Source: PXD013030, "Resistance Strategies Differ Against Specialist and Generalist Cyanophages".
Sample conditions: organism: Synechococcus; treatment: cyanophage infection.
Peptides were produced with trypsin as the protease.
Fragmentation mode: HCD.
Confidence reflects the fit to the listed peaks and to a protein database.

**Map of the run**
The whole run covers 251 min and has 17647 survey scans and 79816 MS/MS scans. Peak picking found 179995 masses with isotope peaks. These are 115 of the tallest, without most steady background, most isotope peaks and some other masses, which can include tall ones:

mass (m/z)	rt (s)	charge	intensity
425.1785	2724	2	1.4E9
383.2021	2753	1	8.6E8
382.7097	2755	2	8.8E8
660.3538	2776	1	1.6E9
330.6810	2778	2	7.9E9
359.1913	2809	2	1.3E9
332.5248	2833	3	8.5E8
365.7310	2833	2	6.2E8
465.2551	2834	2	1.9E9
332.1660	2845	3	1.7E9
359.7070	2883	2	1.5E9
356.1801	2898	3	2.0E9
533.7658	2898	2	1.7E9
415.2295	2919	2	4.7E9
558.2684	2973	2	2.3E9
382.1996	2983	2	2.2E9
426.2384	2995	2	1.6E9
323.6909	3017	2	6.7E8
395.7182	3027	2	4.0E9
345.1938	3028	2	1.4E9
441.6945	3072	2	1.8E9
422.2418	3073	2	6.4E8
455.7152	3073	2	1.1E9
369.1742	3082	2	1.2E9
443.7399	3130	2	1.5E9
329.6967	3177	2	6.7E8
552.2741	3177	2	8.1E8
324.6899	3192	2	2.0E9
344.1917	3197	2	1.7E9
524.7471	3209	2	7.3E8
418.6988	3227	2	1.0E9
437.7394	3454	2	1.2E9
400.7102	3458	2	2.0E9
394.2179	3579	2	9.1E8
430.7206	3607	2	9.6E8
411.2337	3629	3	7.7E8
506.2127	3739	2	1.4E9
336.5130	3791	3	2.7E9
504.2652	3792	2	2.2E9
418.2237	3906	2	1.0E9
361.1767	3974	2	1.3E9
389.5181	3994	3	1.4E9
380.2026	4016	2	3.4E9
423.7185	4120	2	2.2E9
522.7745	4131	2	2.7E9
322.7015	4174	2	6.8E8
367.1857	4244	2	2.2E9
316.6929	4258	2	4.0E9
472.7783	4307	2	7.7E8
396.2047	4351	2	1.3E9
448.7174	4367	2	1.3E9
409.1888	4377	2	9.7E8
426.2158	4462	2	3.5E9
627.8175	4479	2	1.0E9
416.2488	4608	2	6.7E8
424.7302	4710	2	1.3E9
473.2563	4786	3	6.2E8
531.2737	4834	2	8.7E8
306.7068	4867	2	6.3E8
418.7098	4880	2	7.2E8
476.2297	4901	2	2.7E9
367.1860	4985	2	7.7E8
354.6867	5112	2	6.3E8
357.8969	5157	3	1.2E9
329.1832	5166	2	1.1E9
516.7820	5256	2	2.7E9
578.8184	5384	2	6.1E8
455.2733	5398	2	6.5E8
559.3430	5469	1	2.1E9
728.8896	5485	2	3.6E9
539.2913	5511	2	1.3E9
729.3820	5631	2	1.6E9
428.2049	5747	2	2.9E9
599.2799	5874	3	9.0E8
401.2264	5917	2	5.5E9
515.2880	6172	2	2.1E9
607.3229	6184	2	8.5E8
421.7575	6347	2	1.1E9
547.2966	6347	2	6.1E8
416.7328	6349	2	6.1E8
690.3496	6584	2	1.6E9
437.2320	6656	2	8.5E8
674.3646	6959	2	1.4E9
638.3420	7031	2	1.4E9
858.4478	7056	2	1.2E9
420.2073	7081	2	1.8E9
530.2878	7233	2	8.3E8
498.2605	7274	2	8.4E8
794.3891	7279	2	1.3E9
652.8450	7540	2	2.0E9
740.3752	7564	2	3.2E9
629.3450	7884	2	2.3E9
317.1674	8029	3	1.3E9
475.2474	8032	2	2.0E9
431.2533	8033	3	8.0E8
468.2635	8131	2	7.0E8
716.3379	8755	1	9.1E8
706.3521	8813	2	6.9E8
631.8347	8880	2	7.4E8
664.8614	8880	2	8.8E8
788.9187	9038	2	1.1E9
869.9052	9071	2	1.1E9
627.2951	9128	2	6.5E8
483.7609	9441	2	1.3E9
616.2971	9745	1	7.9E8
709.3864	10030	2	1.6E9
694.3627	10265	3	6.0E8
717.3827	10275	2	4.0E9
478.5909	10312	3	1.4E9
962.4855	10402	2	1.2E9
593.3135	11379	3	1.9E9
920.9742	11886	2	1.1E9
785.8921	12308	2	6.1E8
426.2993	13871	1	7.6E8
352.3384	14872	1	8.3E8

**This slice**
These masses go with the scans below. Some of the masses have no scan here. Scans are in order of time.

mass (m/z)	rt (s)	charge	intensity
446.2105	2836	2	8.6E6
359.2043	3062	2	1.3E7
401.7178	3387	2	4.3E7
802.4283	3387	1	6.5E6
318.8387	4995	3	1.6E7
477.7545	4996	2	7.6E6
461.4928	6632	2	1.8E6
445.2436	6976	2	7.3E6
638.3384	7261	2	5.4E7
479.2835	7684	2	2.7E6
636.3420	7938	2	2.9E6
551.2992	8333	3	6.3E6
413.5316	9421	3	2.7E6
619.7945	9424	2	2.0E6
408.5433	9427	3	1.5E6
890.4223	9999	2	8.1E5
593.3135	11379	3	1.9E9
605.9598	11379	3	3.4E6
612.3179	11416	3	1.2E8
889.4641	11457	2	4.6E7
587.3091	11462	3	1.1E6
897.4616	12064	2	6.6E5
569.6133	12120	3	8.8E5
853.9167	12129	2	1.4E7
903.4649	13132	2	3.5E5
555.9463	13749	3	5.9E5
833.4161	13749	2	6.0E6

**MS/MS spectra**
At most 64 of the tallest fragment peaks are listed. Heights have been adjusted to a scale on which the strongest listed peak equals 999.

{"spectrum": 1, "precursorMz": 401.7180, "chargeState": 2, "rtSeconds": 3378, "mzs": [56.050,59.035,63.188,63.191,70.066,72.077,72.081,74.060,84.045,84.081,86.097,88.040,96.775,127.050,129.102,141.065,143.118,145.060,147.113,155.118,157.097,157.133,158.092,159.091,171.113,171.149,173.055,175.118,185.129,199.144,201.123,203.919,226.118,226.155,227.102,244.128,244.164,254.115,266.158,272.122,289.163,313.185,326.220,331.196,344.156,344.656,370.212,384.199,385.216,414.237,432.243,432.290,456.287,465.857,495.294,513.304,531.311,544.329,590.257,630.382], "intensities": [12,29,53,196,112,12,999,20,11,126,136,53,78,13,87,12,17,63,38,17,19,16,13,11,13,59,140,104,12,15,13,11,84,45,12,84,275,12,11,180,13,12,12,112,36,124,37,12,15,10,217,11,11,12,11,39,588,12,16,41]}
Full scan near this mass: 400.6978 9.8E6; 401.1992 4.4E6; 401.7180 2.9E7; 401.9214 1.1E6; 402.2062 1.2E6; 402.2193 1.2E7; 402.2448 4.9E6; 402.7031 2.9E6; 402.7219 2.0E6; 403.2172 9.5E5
What each peak is:
mz,ion
72.081,imm V
531.311,y5
244.164,y2
432.243,y4
272.122,b3
173.055,b2
84.081,imm K-NH3
331.196,y3
70.066,imm P
129.102,y1-H2O
244.128,a3
145.060,a2
171.149,int VV-CO
88.040,a1
226.155,y2-H2O
630.382,y6
513.304,y5-H2O
147.113,y1
74.060,imm T
157.097,int GV
199.144,int VV
201.123,int VT
313.185,y3-H2O
254.115,b3-H2O
266.158,y5 2+
414.237,y4-H2O
Sequences that fit:
1. DGVVTSPK: confident

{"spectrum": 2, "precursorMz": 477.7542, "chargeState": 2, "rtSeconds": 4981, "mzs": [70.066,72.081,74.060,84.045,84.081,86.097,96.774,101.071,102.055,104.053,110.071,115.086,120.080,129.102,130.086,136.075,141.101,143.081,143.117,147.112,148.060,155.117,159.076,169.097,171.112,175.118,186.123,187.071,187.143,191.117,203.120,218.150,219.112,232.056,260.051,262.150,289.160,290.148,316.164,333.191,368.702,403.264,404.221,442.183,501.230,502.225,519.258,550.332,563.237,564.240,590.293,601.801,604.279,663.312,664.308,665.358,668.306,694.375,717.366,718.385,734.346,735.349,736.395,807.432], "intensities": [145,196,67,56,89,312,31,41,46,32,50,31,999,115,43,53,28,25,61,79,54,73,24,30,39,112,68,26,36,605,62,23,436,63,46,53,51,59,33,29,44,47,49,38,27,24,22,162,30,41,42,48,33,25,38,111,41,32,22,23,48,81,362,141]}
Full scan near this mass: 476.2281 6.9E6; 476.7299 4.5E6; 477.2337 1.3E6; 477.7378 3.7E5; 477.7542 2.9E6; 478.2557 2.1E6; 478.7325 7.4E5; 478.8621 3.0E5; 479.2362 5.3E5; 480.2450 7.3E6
What each peak is:
mz,ion
120.080,imm F
191.117,a2
219.112,b2
736.395,y6
550.332,y4
807.432,y7
129.102,y1-H2O
665.358,y5
84.081,imm K-NH3
147.112,y1
290.148,b3
404.221,y7 2+
403.264,y3
368.702,y6 2+
130.086,y1-NH3
115.086,int AA-CO
333.191,int FK(+57.02)
187.071,int AD
143.081,int AA
159.076,int AD-CO
718.385,y6-H2O
218.150,y2
Sequences that fit:
1. FAADFK(+57.02)AK: probable

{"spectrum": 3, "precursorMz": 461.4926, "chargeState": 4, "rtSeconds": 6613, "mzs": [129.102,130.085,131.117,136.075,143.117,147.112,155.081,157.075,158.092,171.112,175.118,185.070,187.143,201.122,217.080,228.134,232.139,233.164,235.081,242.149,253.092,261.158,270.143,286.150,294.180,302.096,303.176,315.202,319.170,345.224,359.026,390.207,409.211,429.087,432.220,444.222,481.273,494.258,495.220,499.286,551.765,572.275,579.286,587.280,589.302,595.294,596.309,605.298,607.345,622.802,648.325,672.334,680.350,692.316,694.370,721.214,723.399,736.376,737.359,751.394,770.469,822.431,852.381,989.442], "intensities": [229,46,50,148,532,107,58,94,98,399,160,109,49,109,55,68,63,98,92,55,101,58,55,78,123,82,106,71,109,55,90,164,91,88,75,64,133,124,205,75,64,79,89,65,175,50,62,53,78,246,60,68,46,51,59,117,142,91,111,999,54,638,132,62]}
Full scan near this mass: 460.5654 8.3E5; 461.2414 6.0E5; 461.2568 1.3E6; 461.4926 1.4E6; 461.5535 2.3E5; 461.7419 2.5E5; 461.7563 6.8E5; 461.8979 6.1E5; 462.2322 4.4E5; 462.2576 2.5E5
What each peak is:
mz,ion
622.802,y11 2+
495.220,y8 2+
175.118,y1
723.399,b8-NH3
481.273,b5-H2O
852.381,y7
737.359,y6
303.176,y2
158.092,y1-NH3
579.286,y4
286.150,y2-NH3
432.220,y3
499.286,b5
672.334,y12 2+
587.280,y10 2+
551.765,y9 2+
989.442,y8
270.143,int TPA
242.149,int VAA
Sequences that fit:
1. KTPATVAAIHDSAFEQR as its M+1 isotope: confident

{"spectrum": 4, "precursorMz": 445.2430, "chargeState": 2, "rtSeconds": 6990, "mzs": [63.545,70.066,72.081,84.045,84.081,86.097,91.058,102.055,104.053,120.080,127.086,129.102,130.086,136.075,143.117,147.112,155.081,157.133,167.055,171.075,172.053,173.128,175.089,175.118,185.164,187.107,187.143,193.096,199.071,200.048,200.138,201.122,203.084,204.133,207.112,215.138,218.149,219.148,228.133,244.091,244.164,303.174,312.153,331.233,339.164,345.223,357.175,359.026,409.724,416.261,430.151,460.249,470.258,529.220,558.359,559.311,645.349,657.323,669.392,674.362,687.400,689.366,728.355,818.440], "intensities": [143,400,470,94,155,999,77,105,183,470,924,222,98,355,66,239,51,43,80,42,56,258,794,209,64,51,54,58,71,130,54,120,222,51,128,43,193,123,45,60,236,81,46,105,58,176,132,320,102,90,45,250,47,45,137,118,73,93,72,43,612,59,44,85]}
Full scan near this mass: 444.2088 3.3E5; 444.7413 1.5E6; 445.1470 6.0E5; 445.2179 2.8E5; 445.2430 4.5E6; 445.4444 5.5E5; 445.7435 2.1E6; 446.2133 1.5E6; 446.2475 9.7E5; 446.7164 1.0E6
What each peak is:
mz,ion
86.097,imm L/I
120.080,imm F
70.066,imm P
173.128,a2
147.112,y1
244.164,y2
129.102,y1-H2O
84.081,imm K-NH3
201.122,b2
130.086,y1-NH3
689.366,y6
Sequences that fit:
1. SINFPSPK: probable

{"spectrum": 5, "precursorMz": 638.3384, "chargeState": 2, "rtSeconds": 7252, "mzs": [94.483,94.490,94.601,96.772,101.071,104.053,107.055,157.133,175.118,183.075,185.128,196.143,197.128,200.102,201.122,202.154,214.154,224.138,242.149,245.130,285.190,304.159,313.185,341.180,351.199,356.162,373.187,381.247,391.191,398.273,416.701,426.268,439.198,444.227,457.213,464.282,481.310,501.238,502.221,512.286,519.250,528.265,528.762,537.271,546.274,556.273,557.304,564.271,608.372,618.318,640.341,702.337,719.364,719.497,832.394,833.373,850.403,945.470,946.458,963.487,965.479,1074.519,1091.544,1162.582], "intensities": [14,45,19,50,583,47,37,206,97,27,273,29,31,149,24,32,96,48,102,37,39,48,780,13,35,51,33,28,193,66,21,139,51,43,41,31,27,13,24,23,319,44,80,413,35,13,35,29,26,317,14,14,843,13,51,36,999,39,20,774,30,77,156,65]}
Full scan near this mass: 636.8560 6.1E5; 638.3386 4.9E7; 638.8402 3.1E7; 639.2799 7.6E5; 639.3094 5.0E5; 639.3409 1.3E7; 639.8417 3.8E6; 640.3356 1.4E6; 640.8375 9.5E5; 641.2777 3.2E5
What each peak is:
mz,ion
850.403,y7
719.364,y6
313.185,b3
963.487,y8
101.071,imm Q
537.271,y9-H2O 2+
519.250,y4
618.318,y5
185.128,b2
157.133,a2
391.191,y3
1091.544,y9
200.102,int AQ
426.268,b4
242.149,int QL
175.118,y1
214.154,int QL-CO
1074.519,y9-NH3
398.273,a4
1162.582,y10
832.394,y7-H2O
304.159,y2
104.053,imm M
444.227,int AQLM
285.190,a3
945.470,y8-H2O
245.130,int LM
833.373,y7-NH3
557.304,b5
546.274,y9 2+
373.187,int QLM
201.122,int TV
502.221,y4-NH3
416.701,y7-H2O 2+
946.458,y8-NH3
702.337,y6-NH3
640.341,b6-H2O
501.238,y4-H2O
Sequences that fit:
1. LAQLMTVQSER: confident

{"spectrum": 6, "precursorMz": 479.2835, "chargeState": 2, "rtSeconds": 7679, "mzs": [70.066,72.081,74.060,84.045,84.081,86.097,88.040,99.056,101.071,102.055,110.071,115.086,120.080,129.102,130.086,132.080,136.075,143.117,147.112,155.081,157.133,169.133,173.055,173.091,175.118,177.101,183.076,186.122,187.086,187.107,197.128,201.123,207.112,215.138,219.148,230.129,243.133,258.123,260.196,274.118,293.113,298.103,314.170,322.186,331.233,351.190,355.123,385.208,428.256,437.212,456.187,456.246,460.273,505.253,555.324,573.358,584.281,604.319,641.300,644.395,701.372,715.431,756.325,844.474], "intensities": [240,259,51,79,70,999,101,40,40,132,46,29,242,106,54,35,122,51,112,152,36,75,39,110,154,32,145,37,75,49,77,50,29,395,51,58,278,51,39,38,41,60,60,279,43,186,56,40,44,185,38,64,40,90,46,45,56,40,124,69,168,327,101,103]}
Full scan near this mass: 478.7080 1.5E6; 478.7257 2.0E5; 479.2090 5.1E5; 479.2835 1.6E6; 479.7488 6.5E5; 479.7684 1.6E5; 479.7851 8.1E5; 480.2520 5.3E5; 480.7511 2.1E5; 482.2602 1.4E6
What each peak is:
mz,ion
86.097,imm L/I
215.138,a2
715.431,y7
243.133,b2
102.055,imm E
147.112,y1
129.102,y1-H2O
844.474,y8
84.045,imm E-H2O
84.081,imm K-NH3
644.395,y6
314.170,b3
130.086,y1-NH3
573.358,y5
331.233,y3
385.208,b4
460.273,y4
260.196,y2
Sequences that fit:
1. LEAALEAIK: confident

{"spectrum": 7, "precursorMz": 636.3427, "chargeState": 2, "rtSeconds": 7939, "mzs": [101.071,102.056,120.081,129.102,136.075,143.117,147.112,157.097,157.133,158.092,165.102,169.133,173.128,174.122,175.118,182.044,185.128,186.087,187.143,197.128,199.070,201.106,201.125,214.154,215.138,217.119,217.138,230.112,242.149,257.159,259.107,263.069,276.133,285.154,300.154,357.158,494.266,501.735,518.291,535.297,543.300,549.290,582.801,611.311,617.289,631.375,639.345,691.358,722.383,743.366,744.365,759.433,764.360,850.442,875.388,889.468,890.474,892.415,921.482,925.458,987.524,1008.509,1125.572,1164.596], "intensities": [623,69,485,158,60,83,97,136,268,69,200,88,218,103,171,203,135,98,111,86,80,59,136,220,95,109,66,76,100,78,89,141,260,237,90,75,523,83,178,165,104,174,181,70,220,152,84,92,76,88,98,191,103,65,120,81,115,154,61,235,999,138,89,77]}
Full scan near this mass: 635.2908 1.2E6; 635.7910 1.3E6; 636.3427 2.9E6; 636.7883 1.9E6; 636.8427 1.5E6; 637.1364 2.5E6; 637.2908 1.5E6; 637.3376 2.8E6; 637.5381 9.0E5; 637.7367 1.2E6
What each peak is:
mz,ion
987.524,y8
101.071,imm Q
494.266,y8 2+
285.154,b3
759.433,y6
518.291,y4
549.290,y9-H2O 2+
175.118,y1
129.102,a2
631.375,y5
157.097,b2
890.474,y7
257.159,a3
357.158,int QPM
102.056,imm E
158.092,y1-NH3
Sequences that fit:
1. VGQPMQITIER: confident

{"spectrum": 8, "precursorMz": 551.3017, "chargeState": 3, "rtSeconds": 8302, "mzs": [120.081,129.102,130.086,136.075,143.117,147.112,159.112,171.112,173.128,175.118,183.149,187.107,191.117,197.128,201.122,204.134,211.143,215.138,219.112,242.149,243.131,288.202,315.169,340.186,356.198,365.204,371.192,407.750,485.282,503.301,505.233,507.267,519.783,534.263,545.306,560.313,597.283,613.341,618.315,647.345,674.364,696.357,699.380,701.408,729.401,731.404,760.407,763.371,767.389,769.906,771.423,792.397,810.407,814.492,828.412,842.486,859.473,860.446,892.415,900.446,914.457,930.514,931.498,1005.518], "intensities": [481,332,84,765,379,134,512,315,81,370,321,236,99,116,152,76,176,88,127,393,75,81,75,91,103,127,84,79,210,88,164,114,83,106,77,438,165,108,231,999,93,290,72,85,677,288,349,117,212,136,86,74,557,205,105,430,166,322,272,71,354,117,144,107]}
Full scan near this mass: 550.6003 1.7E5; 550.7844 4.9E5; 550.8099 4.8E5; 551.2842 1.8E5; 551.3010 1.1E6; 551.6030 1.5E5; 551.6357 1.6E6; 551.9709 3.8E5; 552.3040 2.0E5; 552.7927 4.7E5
What each peak is:
mz,ion
647.345,y6
136.075,imm Y
729.401,b6
810.407,y7
120.081,imm F
560.313,y5
842.486,b7
242.149,int QI
175.118,y1
618.315,y11 2+
485.282,y4-H2O
814.492,a7
769.906,y13 2+
365.204,b6 2+
356.198,b6-H2O 2+
701.408,a6
288.202,y2
315.169,y6-H2O 2+
792.397,y7-H2O
Sequences that fit:
1. IFRPSQIYSGSQLR: confident

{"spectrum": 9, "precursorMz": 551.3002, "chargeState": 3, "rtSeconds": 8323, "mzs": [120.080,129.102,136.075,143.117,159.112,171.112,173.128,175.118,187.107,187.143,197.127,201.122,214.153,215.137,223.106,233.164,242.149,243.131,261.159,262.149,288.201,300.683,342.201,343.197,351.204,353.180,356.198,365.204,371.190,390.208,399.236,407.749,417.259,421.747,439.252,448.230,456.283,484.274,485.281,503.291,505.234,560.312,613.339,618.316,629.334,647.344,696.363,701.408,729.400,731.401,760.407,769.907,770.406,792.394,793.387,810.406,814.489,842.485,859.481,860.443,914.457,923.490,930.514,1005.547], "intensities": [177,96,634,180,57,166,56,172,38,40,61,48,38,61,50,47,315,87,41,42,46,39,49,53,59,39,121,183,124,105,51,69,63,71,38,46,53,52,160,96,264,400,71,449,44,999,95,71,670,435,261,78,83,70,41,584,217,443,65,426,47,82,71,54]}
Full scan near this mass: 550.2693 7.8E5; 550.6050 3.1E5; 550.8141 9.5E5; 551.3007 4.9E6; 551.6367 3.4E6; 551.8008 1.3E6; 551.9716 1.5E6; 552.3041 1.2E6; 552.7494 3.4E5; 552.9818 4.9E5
Same precursor as scan 8 and at about the same time. Recurring here: scan 8's b7, y1, y2, y5, y6, y7, y11 2+ and y13 2+.
What each peak is:
mz,ion
647.344,y6
729.400,b6
136.075,imm Y
810.406,y7
618.316,y11 2+
842.485,b7
560.312,y5
814.489,a7
365.204,b6 2+
120.080,imm F
175.118,y1
485.281,y4-H2O
356.198,b6-H2O 2+
503.291,y4
696.363,y12 2+
770.406,y13 2+ isotope
923.490,y8
769.907,y13 2+
701.408,a6
421.747,b7 2+
792.394,y7-H2O
417.259,b3
1005.547,b8
399.236,y3-NH3
233.164,a2
288.201,y2
629.334,y6-H2O
793.387,y7-NH3
261.159,b2
Sequences that fit:
1. IFRPSQIYSGSQLR: confident
Probably mixed in: AGIELLDQSR, charge 2, m/z 551.30; its peaks: b3 242.149, y2 262.149, b4 371.190, y3 390.208, b5 484.274, y4 505.234, y6 731.401, y7 860.443

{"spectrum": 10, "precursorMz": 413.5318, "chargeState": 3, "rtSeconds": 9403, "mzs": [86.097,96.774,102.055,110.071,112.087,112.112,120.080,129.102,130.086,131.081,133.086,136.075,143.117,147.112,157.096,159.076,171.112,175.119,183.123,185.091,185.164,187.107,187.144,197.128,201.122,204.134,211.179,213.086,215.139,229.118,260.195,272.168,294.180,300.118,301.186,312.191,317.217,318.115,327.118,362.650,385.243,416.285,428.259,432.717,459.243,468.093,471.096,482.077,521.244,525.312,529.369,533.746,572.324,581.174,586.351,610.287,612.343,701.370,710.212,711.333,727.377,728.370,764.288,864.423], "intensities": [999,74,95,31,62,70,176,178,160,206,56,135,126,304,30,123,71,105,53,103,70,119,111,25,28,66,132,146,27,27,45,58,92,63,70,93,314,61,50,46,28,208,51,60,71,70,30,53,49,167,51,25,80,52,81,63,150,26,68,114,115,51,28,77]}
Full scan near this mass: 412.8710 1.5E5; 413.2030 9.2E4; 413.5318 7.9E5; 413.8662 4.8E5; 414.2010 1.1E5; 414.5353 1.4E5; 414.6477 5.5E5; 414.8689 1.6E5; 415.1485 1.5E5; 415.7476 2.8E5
What each peak is:
mz,ion
86.097,imm L/I
317.217,y3
147.112,y1
416.285,y4
129.102,a2
130.086,y1-NH3
102.055,imm E
468.093,b4
710.212,b6
581.174,b5
529.369,y5
260.195,y2
157.096,b2
Sequences that fit:
1. VGEEIEIVGIK with an iron(III) ion in place of three protons (+52.911 Da) (unlocalised): probable

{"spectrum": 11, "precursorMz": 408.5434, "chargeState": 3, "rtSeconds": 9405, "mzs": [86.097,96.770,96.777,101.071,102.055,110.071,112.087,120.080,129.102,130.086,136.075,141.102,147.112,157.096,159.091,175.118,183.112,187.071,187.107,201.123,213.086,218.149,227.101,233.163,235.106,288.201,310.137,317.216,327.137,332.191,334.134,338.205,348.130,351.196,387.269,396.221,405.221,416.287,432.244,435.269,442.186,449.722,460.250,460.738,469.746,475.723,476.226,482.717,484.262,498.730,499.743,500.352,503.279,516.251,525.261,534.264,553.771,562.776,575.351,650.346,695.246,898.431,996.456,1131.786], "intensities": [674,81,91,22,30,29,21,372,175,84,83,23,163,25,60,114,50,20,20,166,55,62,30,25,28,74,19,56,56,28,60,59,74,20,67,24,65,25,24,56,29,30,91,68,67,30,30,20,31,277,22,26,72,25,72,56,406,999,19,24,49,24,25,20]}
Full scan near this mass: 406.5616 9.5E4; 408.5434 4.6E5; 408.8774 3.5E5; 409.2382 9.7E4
Relative to scan 10, this peptide measures about 14.97 Da lighter. Shared peaks include scan 10's b2, y1, y3 and y4. Shifted by that mass: that scan's b6 to 695.246.
What each peak is:
mz,ion
562.776,y10 2+
86.097,imm L/I
553.771,y10-H2O 2+
129.102,a2
147.112,y1
130.086,y1-NH3
525.261,y9-H2O 2+
460.738,y8-H2O 2+
469.746,y8 2+
405.221,y7 2+
317.216,y3
534.264,y9 2+
695.246,b6
102.055,imm E
416.287,y4
157.096,b2
396.221,y7-H2O 2+
187.071,int GE
Sequences that fit:
1. VGEEIEIVGIK plus a calcium ion in place of two protons (+37.947 Da), site not determined: probable

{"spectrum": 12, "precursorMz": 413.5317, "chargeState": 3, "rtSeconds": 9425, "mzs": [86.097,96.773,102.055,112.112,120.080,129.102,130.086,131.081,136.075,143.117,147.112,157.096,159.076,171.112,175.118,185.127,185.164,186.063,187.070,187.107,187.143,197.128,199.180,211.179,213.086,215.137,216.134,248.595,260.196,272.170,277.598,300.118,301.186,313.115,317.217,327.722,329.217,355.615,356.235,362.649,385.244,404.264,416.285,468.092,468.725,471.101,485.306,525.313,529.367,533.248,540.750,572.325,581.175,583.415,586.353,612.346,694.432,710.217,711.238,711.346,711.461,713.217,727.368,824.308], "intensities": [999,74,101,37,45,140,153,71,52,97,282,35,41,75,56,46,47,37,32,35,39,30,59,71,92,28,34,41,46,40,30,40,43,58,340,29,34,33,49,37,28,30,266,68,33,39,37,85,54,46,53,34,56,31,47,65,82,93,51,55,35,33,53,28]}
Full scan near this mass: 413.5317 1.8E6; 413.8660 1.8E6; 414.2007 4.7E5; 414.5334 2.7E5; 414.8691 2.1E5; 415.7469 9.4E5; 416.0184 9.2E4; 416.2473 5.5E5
The same precursor as scan 10 and at about the same time. A modification may sit on another residue here, which would move the fragments between the two sites. The peaks in common include that scan's b4, b5, b6, y1, y2, y3, y4 and y5.
What each peak is:
mz,ion
86.097,imm L/I
317.217,y3
147.112,y1
416.285,y4
130.086,y1-NH3
129.102,a2
102.055,imm E
143.117,int GI-CO
710.217,b6
171.112,int GI
468.092,b4
581.175,b5
529.367,y5
260.196,y2
159.076,int GE-CO
157.096,b2
187.070,int GE
Sequences that fit:
1. VGEEIEIVGIK + an iron(III) ion in place of three protons (+52.911 Da) (site open): probable

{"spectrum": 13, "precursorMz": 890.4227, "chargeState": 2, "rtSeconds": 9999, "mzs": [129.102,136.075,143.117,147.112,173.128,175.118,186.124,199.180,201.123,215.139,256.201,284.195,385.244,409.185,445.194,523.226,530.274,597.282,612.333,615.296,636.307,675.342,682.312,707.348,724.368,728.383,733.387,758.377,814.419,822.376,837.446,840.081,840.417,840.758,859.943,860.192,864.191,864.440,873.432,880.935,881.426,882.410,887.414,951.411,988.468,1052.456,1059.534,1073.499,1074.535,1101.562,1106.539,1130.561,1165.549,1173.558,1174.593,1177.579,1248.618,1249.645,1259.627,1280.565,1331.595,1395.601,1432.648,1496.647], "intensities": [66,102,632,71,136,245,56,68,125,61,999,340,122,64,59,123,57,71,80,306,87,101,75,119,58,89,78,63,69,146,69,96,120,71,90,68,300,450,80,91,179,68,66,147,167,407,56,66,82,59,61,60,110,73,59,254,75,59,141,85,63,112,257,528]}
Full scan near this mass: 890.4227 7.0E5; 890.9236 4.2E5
What each peak is:
mz,ion
256.201,a2
143.117,a1
1496.647,y13
1052.456,y9
284.195,b2
615.296,b5
1432.648,y13-CH4SO
175.118,y1
988.468,y9-CH4SO
951.411,y8
822.376,y7
523.226,y4
385.244,b3
707.348,y6
1395.601,y12
1165.549,y10
728.383,b6
636.307,y5
1280.565,y11
597.282,b5-H2O
1073.499,b9
887.414,y8-CH4SO
409.185,y3
1331.595,y12-CH4SO
758.377,y7-CH4SO
215.139,int LT
445.194,int LTDD
Sequences that fit:
1. (+57.02)-LLTDDITEDALNSM(+15.99)R: possible

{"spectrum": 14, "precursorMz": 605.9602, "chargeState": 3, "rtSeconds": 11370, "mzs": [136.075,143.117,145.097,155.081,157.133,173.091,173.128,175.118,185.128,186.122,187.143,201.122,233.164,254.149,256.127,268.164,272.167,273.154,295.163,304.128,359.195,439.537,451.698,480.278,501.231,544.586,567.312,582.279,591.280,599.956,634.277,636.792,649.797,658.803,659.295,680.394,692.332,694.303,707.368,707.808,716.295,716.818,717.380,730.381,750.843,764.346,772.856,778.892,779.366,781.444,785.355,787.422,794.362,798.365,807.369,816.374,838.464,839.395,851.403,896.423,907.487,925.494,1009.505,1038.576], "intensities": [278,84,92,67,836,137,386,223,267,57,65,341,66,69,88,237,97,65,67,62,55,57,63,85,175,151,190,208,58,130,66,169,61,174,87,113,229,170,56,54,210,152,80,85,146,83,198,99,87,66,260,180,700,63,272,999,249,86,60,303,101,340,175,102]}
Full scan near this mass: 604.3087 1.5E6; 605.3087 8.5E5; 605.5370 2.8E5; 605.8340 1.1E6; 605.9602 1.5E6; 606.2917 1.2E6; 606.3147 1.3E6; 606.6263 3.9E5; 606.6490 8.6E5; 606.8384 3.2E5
What each peak is:
mz,ion
816.374,y15 2+
157.133,a2
136.075,imm Y
807.369,y15-H2O 2+
185.128,b2
175.118,y1
582.279,y16 3+
772.856,y14 2+
787.422,y7
544.586,y15 3+
599.956,p-H2O 3+
764.346,y14-NH3 2+
254.149,b3-H2O
707.808,y13-NH3 2+
Sequences that fit:
1. ALSIDAGTYVAGFSHLR plus a calcium ion in place of two protons (+37.947 Da), site not determined: possible

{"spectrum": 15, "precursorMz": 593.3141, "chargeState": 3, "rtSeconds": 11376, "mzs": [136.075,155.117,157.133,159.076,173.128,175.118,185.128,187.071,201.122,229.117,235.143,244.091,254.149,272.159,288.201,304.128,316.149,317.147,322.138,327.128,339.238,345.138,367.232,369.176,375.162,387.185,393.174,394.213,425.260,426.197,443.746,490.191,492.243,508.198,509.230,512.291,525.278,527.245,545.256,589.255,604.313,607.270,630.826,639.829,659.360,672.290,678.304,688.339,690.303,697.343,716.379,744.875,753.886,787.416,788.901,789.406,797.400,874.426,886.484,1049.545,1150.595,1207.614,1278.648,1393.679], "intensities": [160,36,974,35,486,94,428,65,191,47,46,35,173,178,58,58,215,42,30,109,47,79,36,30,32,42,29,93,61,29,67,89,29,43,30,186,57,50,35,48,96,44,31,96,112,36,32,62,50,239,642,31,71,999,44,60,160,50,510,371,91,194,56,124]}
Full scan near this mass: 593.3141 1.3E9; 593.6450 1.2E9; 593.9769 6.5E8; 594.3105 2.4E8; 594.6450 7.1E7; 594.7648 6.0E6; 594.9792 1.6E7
What each peak is:
mz,ion
787.416,y7
157.133,a2
716.379,y6
886.484,y8
173.128,int LS-CO
185.128,b2
1049.545,y9
697.343,y13 2+
316.149,int SID
1207.614,y11
201.122,int LS
512.291,y4
272.159,b3
254.149,b3-H2O
797.400,y15 2+
136.075,imm Y
1393.679,y13
659.360,y5
639.829,y12 2+
604.313,y11 2+
175.118,y1
394.213,y7 2+
1150.595,y10
345.138,int DAGT
753.886,y14 2+
443.746,y8 2+
187.071,int DA
688.339,y13-H2O 2+
425.260,y3
304.128,int GTY-H2O
288.201,y2
525.278,y9 2+
1278.648,y12
874.426,b9-H2O
229.117,int ID
387.185,int SIDA
367.232,b4-H2O
159.076,int GT
244.091,int DAG
744.875,y14-H2O 2+
630.826,y12-H2O 2+
322.138,int GTY
393.174,int AGTY
Sequences that fit:
1. ALSIDAGTYVAGFSHLR: confident

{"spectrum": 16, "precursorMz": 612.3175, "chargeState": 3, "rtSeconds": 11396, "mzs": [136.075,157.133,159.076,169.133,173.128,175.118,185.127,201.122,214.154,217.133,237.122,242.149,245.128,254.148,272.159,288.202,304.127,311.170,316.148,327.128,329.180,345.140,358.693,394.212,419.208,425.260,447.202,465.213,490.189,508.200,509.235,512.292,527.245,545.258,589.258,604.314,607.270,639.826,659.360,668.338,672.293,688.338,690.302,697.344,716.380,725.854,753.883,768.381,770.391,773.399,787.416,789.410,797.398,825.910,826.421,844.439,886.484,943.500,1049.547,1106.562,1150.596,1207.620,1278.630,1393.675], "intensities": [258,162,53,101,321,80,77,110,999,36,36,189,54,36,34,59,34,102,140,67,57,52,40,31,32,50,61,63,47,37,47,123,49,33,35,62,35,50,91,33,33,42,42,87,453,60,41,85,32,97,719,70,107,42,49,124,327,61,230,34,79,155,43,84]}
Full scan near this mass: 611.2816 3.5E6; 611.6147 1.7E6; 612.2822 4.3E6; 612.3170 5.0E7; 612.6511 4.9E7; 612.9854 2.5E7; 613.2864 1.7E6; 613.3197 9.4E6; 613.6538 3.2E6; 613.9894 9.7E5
Relative to scan 15, this peptide measures about 57.01 Da heavier. The peaks in common include that scan's y10, y11, y11 2+, y12 2+, y13, y13 2+, y14 2+ and y15 2+.
What each peak is:
mz,ion
214.154,a2
787.416,y7
716.380,y6
886.484,y8
173.128,int LS-CO
136.075,imm Y
1049.547,y9
242.149,b2
1207.620,y11
316.148,int SID
512.292,y4
201.122,int LS
797.398,y15 2+
311.170,b3-H2O
659.360,y5
697.344,y13 2+
768.381,b8-H2O
1393.675,y13
175.118,y1
1150.596,y10
604.314,y11 2+
288.202,y2
329.180,b3
159.076,int GT
345.140,int DAGT
425.260,y3
639.826,y12 2+
688.338,y13-H2O 2+
753.883,y14 2+
358.693,y6 2+
770.391,y7-NH3
394.212,y7 2+
Sequences that fit:
1. (+57.02)-ALSIDAGTYVAGFSHLR: likely

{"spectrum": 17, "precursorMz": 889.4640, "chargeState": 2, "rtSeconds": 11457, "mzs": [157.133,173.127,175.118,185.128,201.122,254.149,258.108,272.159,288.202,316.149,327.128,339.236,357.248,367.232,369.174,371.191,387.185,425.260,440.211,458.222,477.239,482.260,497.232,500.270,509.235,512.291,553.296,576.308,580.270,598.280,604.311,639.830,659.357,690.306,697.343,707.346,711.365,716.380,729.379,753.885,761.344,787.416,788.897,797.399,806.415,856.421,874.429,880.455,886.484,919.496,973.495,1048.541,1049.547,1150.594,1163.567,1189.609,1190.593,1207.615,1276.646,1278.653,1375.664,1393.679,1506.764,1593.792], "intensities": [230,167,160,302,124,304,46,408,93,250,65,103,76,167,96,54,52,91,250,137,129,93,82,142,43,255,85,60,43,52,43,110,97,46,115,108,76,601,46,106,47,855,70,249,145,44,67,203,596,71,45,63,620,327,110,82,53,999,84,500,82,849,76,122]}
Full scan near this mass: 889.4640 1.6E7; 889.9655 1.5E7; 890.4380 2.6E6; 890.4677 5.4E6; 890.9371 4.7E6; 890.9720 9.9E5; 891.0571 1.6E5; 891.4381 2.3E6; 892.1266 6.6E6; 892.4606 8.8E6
The same neutral mass as scan 15, in a different charge state. The peaks in common include scan 15's y11, y11 2+, y12, y12 2+, y13, y13 2+, y14 2+ and y15 2+.
What each peak is:
mz,ion
1207.615,y11
787.416,y7
1393.679,y13
1049.547,y9
716.380,y6
886.484,y8
1278.653,y12
272.159,b3
1150.594,y10
254.149,b3-H2O
185.128,b2
512.291,y4
316.149,int SID
797.399,y15 2+
157.133,a2
880.455,p-H2O 2+
173.127,int LS-CO
367.232,b4-H2O
175.118,y1
500.270,b5
201.122,int LS
1593.792,y15
697.343,y13 2+
639.830,y12 2+
753.885,y14 2+
659.357,y5
482.260,b5-H2O
288.202,y2
425.260,y3
553.296,b6-H2O
1189.609,y11-H2O
1375.664,y13-H2O
711.365,b8-H2O
1506.764,y14
874.429,b9-H2O
1190.593,y11-NH3
387.185,int SIDA
729.379,b8
973.495,b10-H2O
604.311,y11 2+
Sequences that fit:
1. ALSIDAGTYVAGFSHLR: confident

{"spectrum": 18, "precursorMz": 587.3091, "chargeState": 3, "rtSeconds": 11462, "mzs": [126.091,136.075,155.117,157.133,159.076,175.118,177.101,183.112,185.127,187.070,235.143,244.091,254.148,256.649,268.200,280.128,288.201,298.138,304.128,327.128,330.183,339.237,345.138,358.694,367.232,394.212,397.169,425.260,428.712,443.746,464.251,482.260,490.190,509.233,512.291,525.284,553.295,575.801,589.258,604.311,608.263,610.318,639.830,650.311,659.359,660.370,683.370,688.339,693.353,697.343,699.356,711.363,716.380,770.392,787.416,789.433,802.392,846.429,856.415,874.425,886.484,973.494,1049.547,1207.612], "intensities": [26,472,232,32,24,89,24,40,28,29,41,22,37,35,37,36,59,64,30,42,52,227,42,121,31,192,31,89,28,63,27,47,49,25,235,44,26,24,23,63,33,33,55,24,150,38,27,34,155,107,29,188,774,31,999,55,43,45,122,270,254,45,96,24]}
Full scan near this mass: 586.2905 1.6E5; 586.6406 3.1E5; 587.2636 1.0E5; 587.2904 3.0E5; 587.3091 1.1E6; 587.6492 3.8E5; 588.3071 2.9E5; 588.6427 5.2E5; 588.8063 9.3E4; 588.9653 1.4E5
Compared with scan 17, the neutral mass is about 18.01 Da lighter. Recurring here: scan 17's y5, y6, y7, y8, y9, y11, y11 2+ and y12 2+. Shifted by that mass, divided by the ion's charge: that scan's b5 to 482.260, b8 to 711.363, y13 2+ to 688.339.
What each peak is:
mz,ion
787.416,y7
716.380,y6
136.075,imm Y
874.425,b9
886.484,y8
512.291,y4
394.212,y7 2+
711.363,b8
693.353,b8-H2O
659.359,y5
856.415,b9-H2O
358.694,y6 2+
1049.547,y9
425.260,y3
175.118,y1
298.138,int SID(-18.01)
443.746,y8 2+
604.311,y11 2+
288.201,y2
639.830,y12 2+
330.183,y5 2+
482.260,b5
846.429,a9
973.494,b10
327.128,int D(-18.01)AGT
254.148,b3-H2O
280.128,int SID(-18.01)-H2O
256.649,y4 2+
688.339,y13 2+
610.318,b7
157.133,a2
367.232,b4-H2O
770.392,y7-NH3
699.356,y6-NH3
185.127,b2
683.370,a8
464.251,b5-H2O
553.295,b6
159.076,int GT
575.801,y10 2+
1207.612,y11
Sequences that fit:
1. ALSID(-18.01)AGTYVAGFSHLR: possible
2. ALS(-18.01)IDAGTYVAGFSHLR: possible
Positional isomers that this scan does not fully resolve.

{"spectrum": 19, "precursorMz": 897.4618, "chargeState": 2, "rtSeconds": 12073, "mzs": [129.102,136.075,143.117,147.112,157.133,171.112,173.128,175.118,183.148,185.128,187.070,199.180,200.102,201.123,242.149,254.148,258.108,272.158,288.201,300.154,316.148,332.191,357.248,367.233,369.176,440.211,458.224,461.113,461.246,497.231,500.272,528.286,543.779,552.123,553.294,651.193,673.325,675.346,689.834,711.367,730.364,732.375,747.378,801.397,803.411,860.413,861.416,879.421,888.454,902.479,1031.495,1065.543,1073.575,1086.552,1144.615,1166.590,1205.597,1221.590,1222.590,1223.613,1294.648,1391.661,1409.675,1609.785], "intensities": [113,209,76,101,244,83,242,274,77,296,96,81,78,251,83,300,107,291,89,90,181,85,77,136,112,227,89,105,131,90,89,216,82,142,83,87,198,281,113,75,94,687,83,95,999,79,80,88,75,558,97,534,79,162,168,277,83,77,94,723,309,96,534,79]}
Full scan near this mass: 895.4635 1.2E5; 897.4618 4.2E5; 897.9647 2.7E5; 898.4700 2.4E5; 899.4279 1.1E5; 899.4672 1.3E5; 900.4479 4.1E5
Compared with scan 15, this peptide measures about 15.99 Da heavier. Recurring here: scan 15's b2, b3, y1 and y2. Shifted by that mass: scan 15's y4 to 528.286, y6 to 732.375, y7 to 803.411, y8 to 902.479, y9 to 1065.543.
What each peak is:
mz,ion
803.411,y7
1223.613,y11
732.375,y6
902.479,y8
1065.543,y9
1409.675,y13
1294.648,y12
254.148,b3-H2O
185.128,b2
272.158,b3
1166.590,y10
175.118,y1
201.123,int LS
157.133,a2
173.128,int LS-CO
528.286,y4
136.075,imm Y
316.148,int SID
367.233,b4-H2O
1391.661,y13-H2O
187.070,int DA
801.397,b16-H2O 2+
300.154,int IDA
288.201,y2
500.272,b5
1205.597,y11-H2O
553.294,b6-H2O
171.112,int VA
1609.785,y15
143.117,int VA-CO
888.454,p-H2O 2+
711.367,b8-H2O
Sequences that fit:
1. ALSIDAGTYVAGFSH(+15.99)LR: likely

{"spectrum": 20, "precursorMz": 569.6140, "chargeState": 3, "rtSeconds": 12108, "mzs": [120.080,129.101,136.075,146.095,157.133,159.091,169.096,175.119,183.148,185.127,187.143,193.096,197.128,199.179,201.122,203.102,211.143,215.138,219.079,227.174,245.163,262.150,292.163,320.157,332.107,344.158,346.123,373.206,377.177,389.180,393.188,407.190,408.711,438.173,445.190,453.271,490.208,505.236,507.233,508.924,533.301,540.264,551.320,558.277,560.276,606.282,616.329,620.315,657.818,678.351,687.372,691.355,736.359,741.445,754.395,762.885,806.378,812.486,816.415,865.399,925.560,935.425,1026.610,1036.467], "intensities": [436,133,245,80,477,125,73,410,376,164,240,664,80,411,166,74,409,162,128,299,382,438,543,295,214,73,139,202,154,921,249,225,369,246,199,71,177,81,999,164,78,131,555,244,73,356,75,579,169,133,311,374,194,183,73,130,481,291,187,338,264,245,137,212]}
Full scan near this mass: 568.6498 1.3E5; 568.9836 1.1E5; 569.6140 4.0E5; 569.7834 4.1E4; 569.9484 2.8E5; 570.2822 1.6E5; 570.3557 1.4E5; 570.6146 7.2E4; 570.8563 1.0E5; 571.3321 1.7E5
What each peak is:
mz,ion
507.233,y4
620.315,y5
806.378,y7
199.179,a2
175.119,y1
691.355,y6
227.174,b2
393.188,y3
935.425,y8
558.277,b5
332.107,int TDD
1036.467,y9
445.190,int LTDD
490.208,y4-NH3
346.123,int TED
540.264,b5-H2O
754.395,b7-H2O
Sequences that fit:
1. LLTDDITEDALNSMR: confident

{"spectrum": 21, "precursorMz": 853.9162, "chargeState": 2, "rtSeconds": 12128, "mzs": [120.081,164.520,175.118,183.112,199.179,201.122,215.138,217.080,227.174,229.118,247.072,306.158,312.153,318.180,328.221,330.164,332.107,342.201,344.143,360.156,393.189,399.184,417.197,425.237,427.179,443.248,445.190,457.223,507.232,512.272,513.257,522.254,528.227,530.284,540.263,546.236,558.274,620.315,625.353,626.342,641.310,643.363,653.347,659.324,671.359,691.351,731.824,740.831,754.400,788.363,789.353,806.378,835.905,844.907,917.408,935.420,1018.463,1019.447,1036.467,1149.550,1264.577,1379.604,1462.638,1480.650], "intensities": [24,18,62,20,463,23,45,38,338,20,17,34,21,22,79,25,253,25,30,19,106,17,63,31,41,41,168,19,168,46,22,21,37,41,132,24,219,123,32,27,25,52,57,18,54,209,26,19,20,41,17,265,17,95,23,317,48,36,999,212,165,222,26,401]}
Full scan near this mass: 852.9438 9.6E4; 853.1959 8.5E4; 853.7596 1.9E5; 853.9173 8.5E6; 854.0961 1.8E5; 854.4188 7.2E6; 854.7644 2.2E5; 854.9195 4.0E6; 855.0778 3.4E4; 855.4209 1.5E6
The same neutral mass as scan 20, in a different charge state and at about the same time. The peaks in common include scan 20's y1, y3, y4, y5, y6, y7, y8 and y9.
What each peak is:
mz,ion
1036.467,y9
199.179,a2
1480.650,y13
227.174,b2
935.420,y8
806.378,y7
332.107,int TDD
1379.604,y12
558.274,b5
1149.550,y10
691.351,y6
507.232,y4
445.190,int LTDD
1264.577,y11
540.263,b5-H2O
620.315,y5
393.189,y3
844.907,p-H2O 2+
328.221,b3
175.118,y1
653.347,b6-H2O
671.359,b6
643.363,a6
1018.463,y9-H2O
215.138,int LT
443.248,b4
788.363,y7-H2O
217.080,int TD
1019.447,y9-NH3
306.158,y2
425.237,b4-H2O
344.143,int DDI
731.824,y13-H2O 2+
1462.638,y13-H2O
330.164,int LTD
201.122,int DI-CO
917.408,y8-H2O
312.153,int LTD-H2O
229.118,int DI
754.400,b7-H2O
740.831,y13 2+
789.353,y7-NH3
Sequences that fit:
1. LLTDDITEDALNSMR: confident

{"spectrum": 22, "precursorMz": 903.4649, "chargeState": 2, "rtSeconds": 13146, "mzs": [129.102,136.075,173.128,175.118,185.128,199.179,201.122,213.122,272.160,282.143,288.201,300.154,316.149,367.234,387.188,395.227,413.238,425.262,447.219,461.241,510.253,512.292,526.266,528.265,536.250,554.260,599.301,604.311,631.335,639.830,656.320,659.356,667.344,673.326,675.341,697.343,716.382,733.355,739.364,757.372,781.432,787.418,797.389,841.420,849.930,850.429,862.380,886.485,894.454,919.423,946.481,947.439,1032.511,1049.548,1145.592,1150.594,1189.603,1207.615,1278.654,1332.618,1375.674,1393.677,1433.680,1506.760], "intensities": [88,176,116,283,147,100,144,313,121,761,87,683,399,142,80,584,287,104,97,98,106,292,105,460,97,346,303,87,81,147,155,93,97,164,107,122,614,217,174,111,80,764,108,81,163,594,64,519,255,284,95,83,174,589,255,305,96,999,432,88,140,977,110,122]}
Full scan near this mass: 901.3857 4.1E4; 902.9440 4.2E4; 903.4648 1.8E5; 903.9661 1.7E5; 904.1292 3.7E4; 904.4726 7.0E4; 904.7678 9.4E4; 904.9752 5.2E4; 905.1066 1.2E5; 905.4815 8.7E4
Against scan 15, the neutral mass is about 27.99 Da heavier. The peaks in common include that scan's y9, y10, y11, y11 2+, y12, y12 2+, y13 and y13 2+. Shifted by that mass: that scan's b2 to 213.122, b3 to 300.154.
What each peak is:
mz,ion
1207.615,y11
1393.677,y13
787.418,y7
282.143,b3-H2O
300.154,b3
716.382,y6
1049.548,y9
395.227,b4-H2O
886.485,y8
528.265,b5
1278.654,y12
316.149,int SID
213.122,b2
1150.594,y10
599.301,b6
512.292,y4
413.238,b4
175.118,y1
894.454,p-H2O 2+
136.075,imm Y
739.364,b8-H2O
656.320,b7
185.128,a2
639.830,y12 2+
201.122,int LS
1375.674,y13-H2O
1506.760,y14
697.343,y13 2+
272.160,a3
173.128,int LS-CO
757.372,b8
510.253,b5-H2O
425.262,y3
1189.603,y11-H2O
659.356,y5
604.311,y11 2+
288.201,y2
387.188,int SIDA
Sequences that fit:
1. (+27.99)-ALSIDAGTYVAGFSHLR: probable

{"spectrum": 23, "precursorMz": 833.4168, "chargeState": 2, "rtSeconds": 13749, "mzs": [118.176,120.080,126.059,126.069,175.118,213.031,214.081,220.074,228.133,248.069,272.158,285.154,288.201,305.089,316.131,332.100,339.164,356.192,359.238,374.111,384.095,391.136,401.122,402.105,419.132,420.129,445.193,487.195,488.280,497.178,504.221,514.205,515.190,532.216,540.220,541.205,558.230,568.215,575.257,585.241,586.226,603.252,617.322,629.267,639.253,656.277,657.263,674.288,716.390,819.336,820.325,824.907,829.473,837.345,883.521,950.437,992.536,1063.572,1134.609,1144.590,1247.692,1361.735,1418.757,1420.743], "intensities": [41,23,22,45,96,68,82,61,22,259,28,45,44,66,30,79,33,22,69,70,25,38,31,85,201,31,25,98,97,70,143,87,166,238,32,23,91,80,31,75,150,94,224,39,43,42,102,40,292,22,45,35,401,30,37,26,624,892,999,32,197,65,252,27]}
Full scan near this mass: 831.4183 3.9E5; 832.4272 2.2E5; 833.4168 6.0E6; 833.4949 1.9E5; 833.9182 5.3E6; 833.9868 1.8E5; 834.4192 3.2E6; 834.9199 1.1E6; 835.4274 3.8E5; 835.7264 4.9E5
What each peak is:
mz,ion
1134.609,y10
1063.572,y9
992.536,y8
829.473,y7
716.390,y6
248.069,b2
1418.757,y13
532.216,b5
617.322,y5
419.132,b4
1247.692,y11
515.190,b5-NH3
586.226,b6-NH3
504.221,a5
657.263,b7-NH3
488.280,y4
175.118,y1
603.252,b6
514.205,b5-H2O
402.105,b4-NH3
332.100,int C(+57.02)GN
585.241,b6-H2O
359.238,y3
305.089,b3
1361.735,y12
220.074,a2
285.154,int GNL
820.325,b8-NH3
288.201,y2
656.277,b7-H2O
674.288,b7
391.136,a4
575.257,a6
401.122,b4-H2O
837.345,b8
950.437,b9
356.192,int GNLA
228.133,int NL
819.336,b8-H2O
Sequences that fit:
1. SC(+57.02)GNLAAYLVEEALR: confident

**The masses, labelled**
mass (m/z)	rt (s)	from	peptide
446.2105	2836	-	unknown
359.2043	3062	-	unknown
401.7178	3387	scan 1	DGVVTSPK
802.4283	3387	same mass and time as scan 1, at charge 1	DGVVTSPK
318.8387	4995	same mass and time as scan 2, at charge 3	FAADFK(+57.02)AK
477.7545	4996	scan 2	FAADFK(+57.02)AK
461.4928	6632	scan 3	KTPATVAAIHDSAFEQR as its M+1 isotope
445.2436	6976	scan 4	SINFPSPK
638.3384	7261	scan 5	LAQLMTVQSER
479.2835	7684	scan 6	LEAALEAIK
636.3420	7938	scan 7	VGQPMQITIER
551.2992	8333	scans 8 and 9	IFRPSQIYSGSQLR
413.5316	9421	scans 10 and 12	VGEEIEIVGIK and an iron(III) ion in place of three protons (+52.911 Da), position not fixed by the fragments
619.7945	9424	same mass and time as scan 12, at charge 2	VGEEIEIVGIK + an iron(III) ion in place of three protons (+52.911 Da) (site open)
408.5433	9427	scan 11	VGEEIEIVGIK and a calcium ion in place of two protons (+37.947 Da), position not fixed by the fragments
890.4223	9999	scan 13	(+57.02)-LLTDDITEDALNSM(+15.99)R (uncertain)
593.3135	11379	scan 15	ALSIDAGTYVAGFSHLR
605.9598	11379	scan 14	ALSIDAGTYVAGFSHLR plus a calcium ion in place of two protons (+37.947 Da), site not determined (only a guess)
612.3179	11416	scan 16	(+57.02)-ALSIDAGTYVAGFSHLR (uncertain)
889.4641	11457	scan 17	ALSIDAGTYVAGFSHLR
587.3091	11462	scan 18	ALSID(-18.01)AGTYVAGFSHLR (site uncertain)
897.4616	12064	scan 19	ALSIDAGTYVAGFSH(+15.99)LR (uncertain)
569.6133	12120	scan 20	LLTDDITEDALNSMR
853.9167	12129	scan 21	LLTDDITEDALNSMR
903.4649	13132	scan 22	(+27.99)-ALSIDAGTYVAGFSHLR
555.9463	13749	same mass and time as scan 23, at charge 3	SC(+57.02)GNLAAYLVEEALR
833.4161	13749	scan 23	SC(+57.02)GNLAAYLVEEALR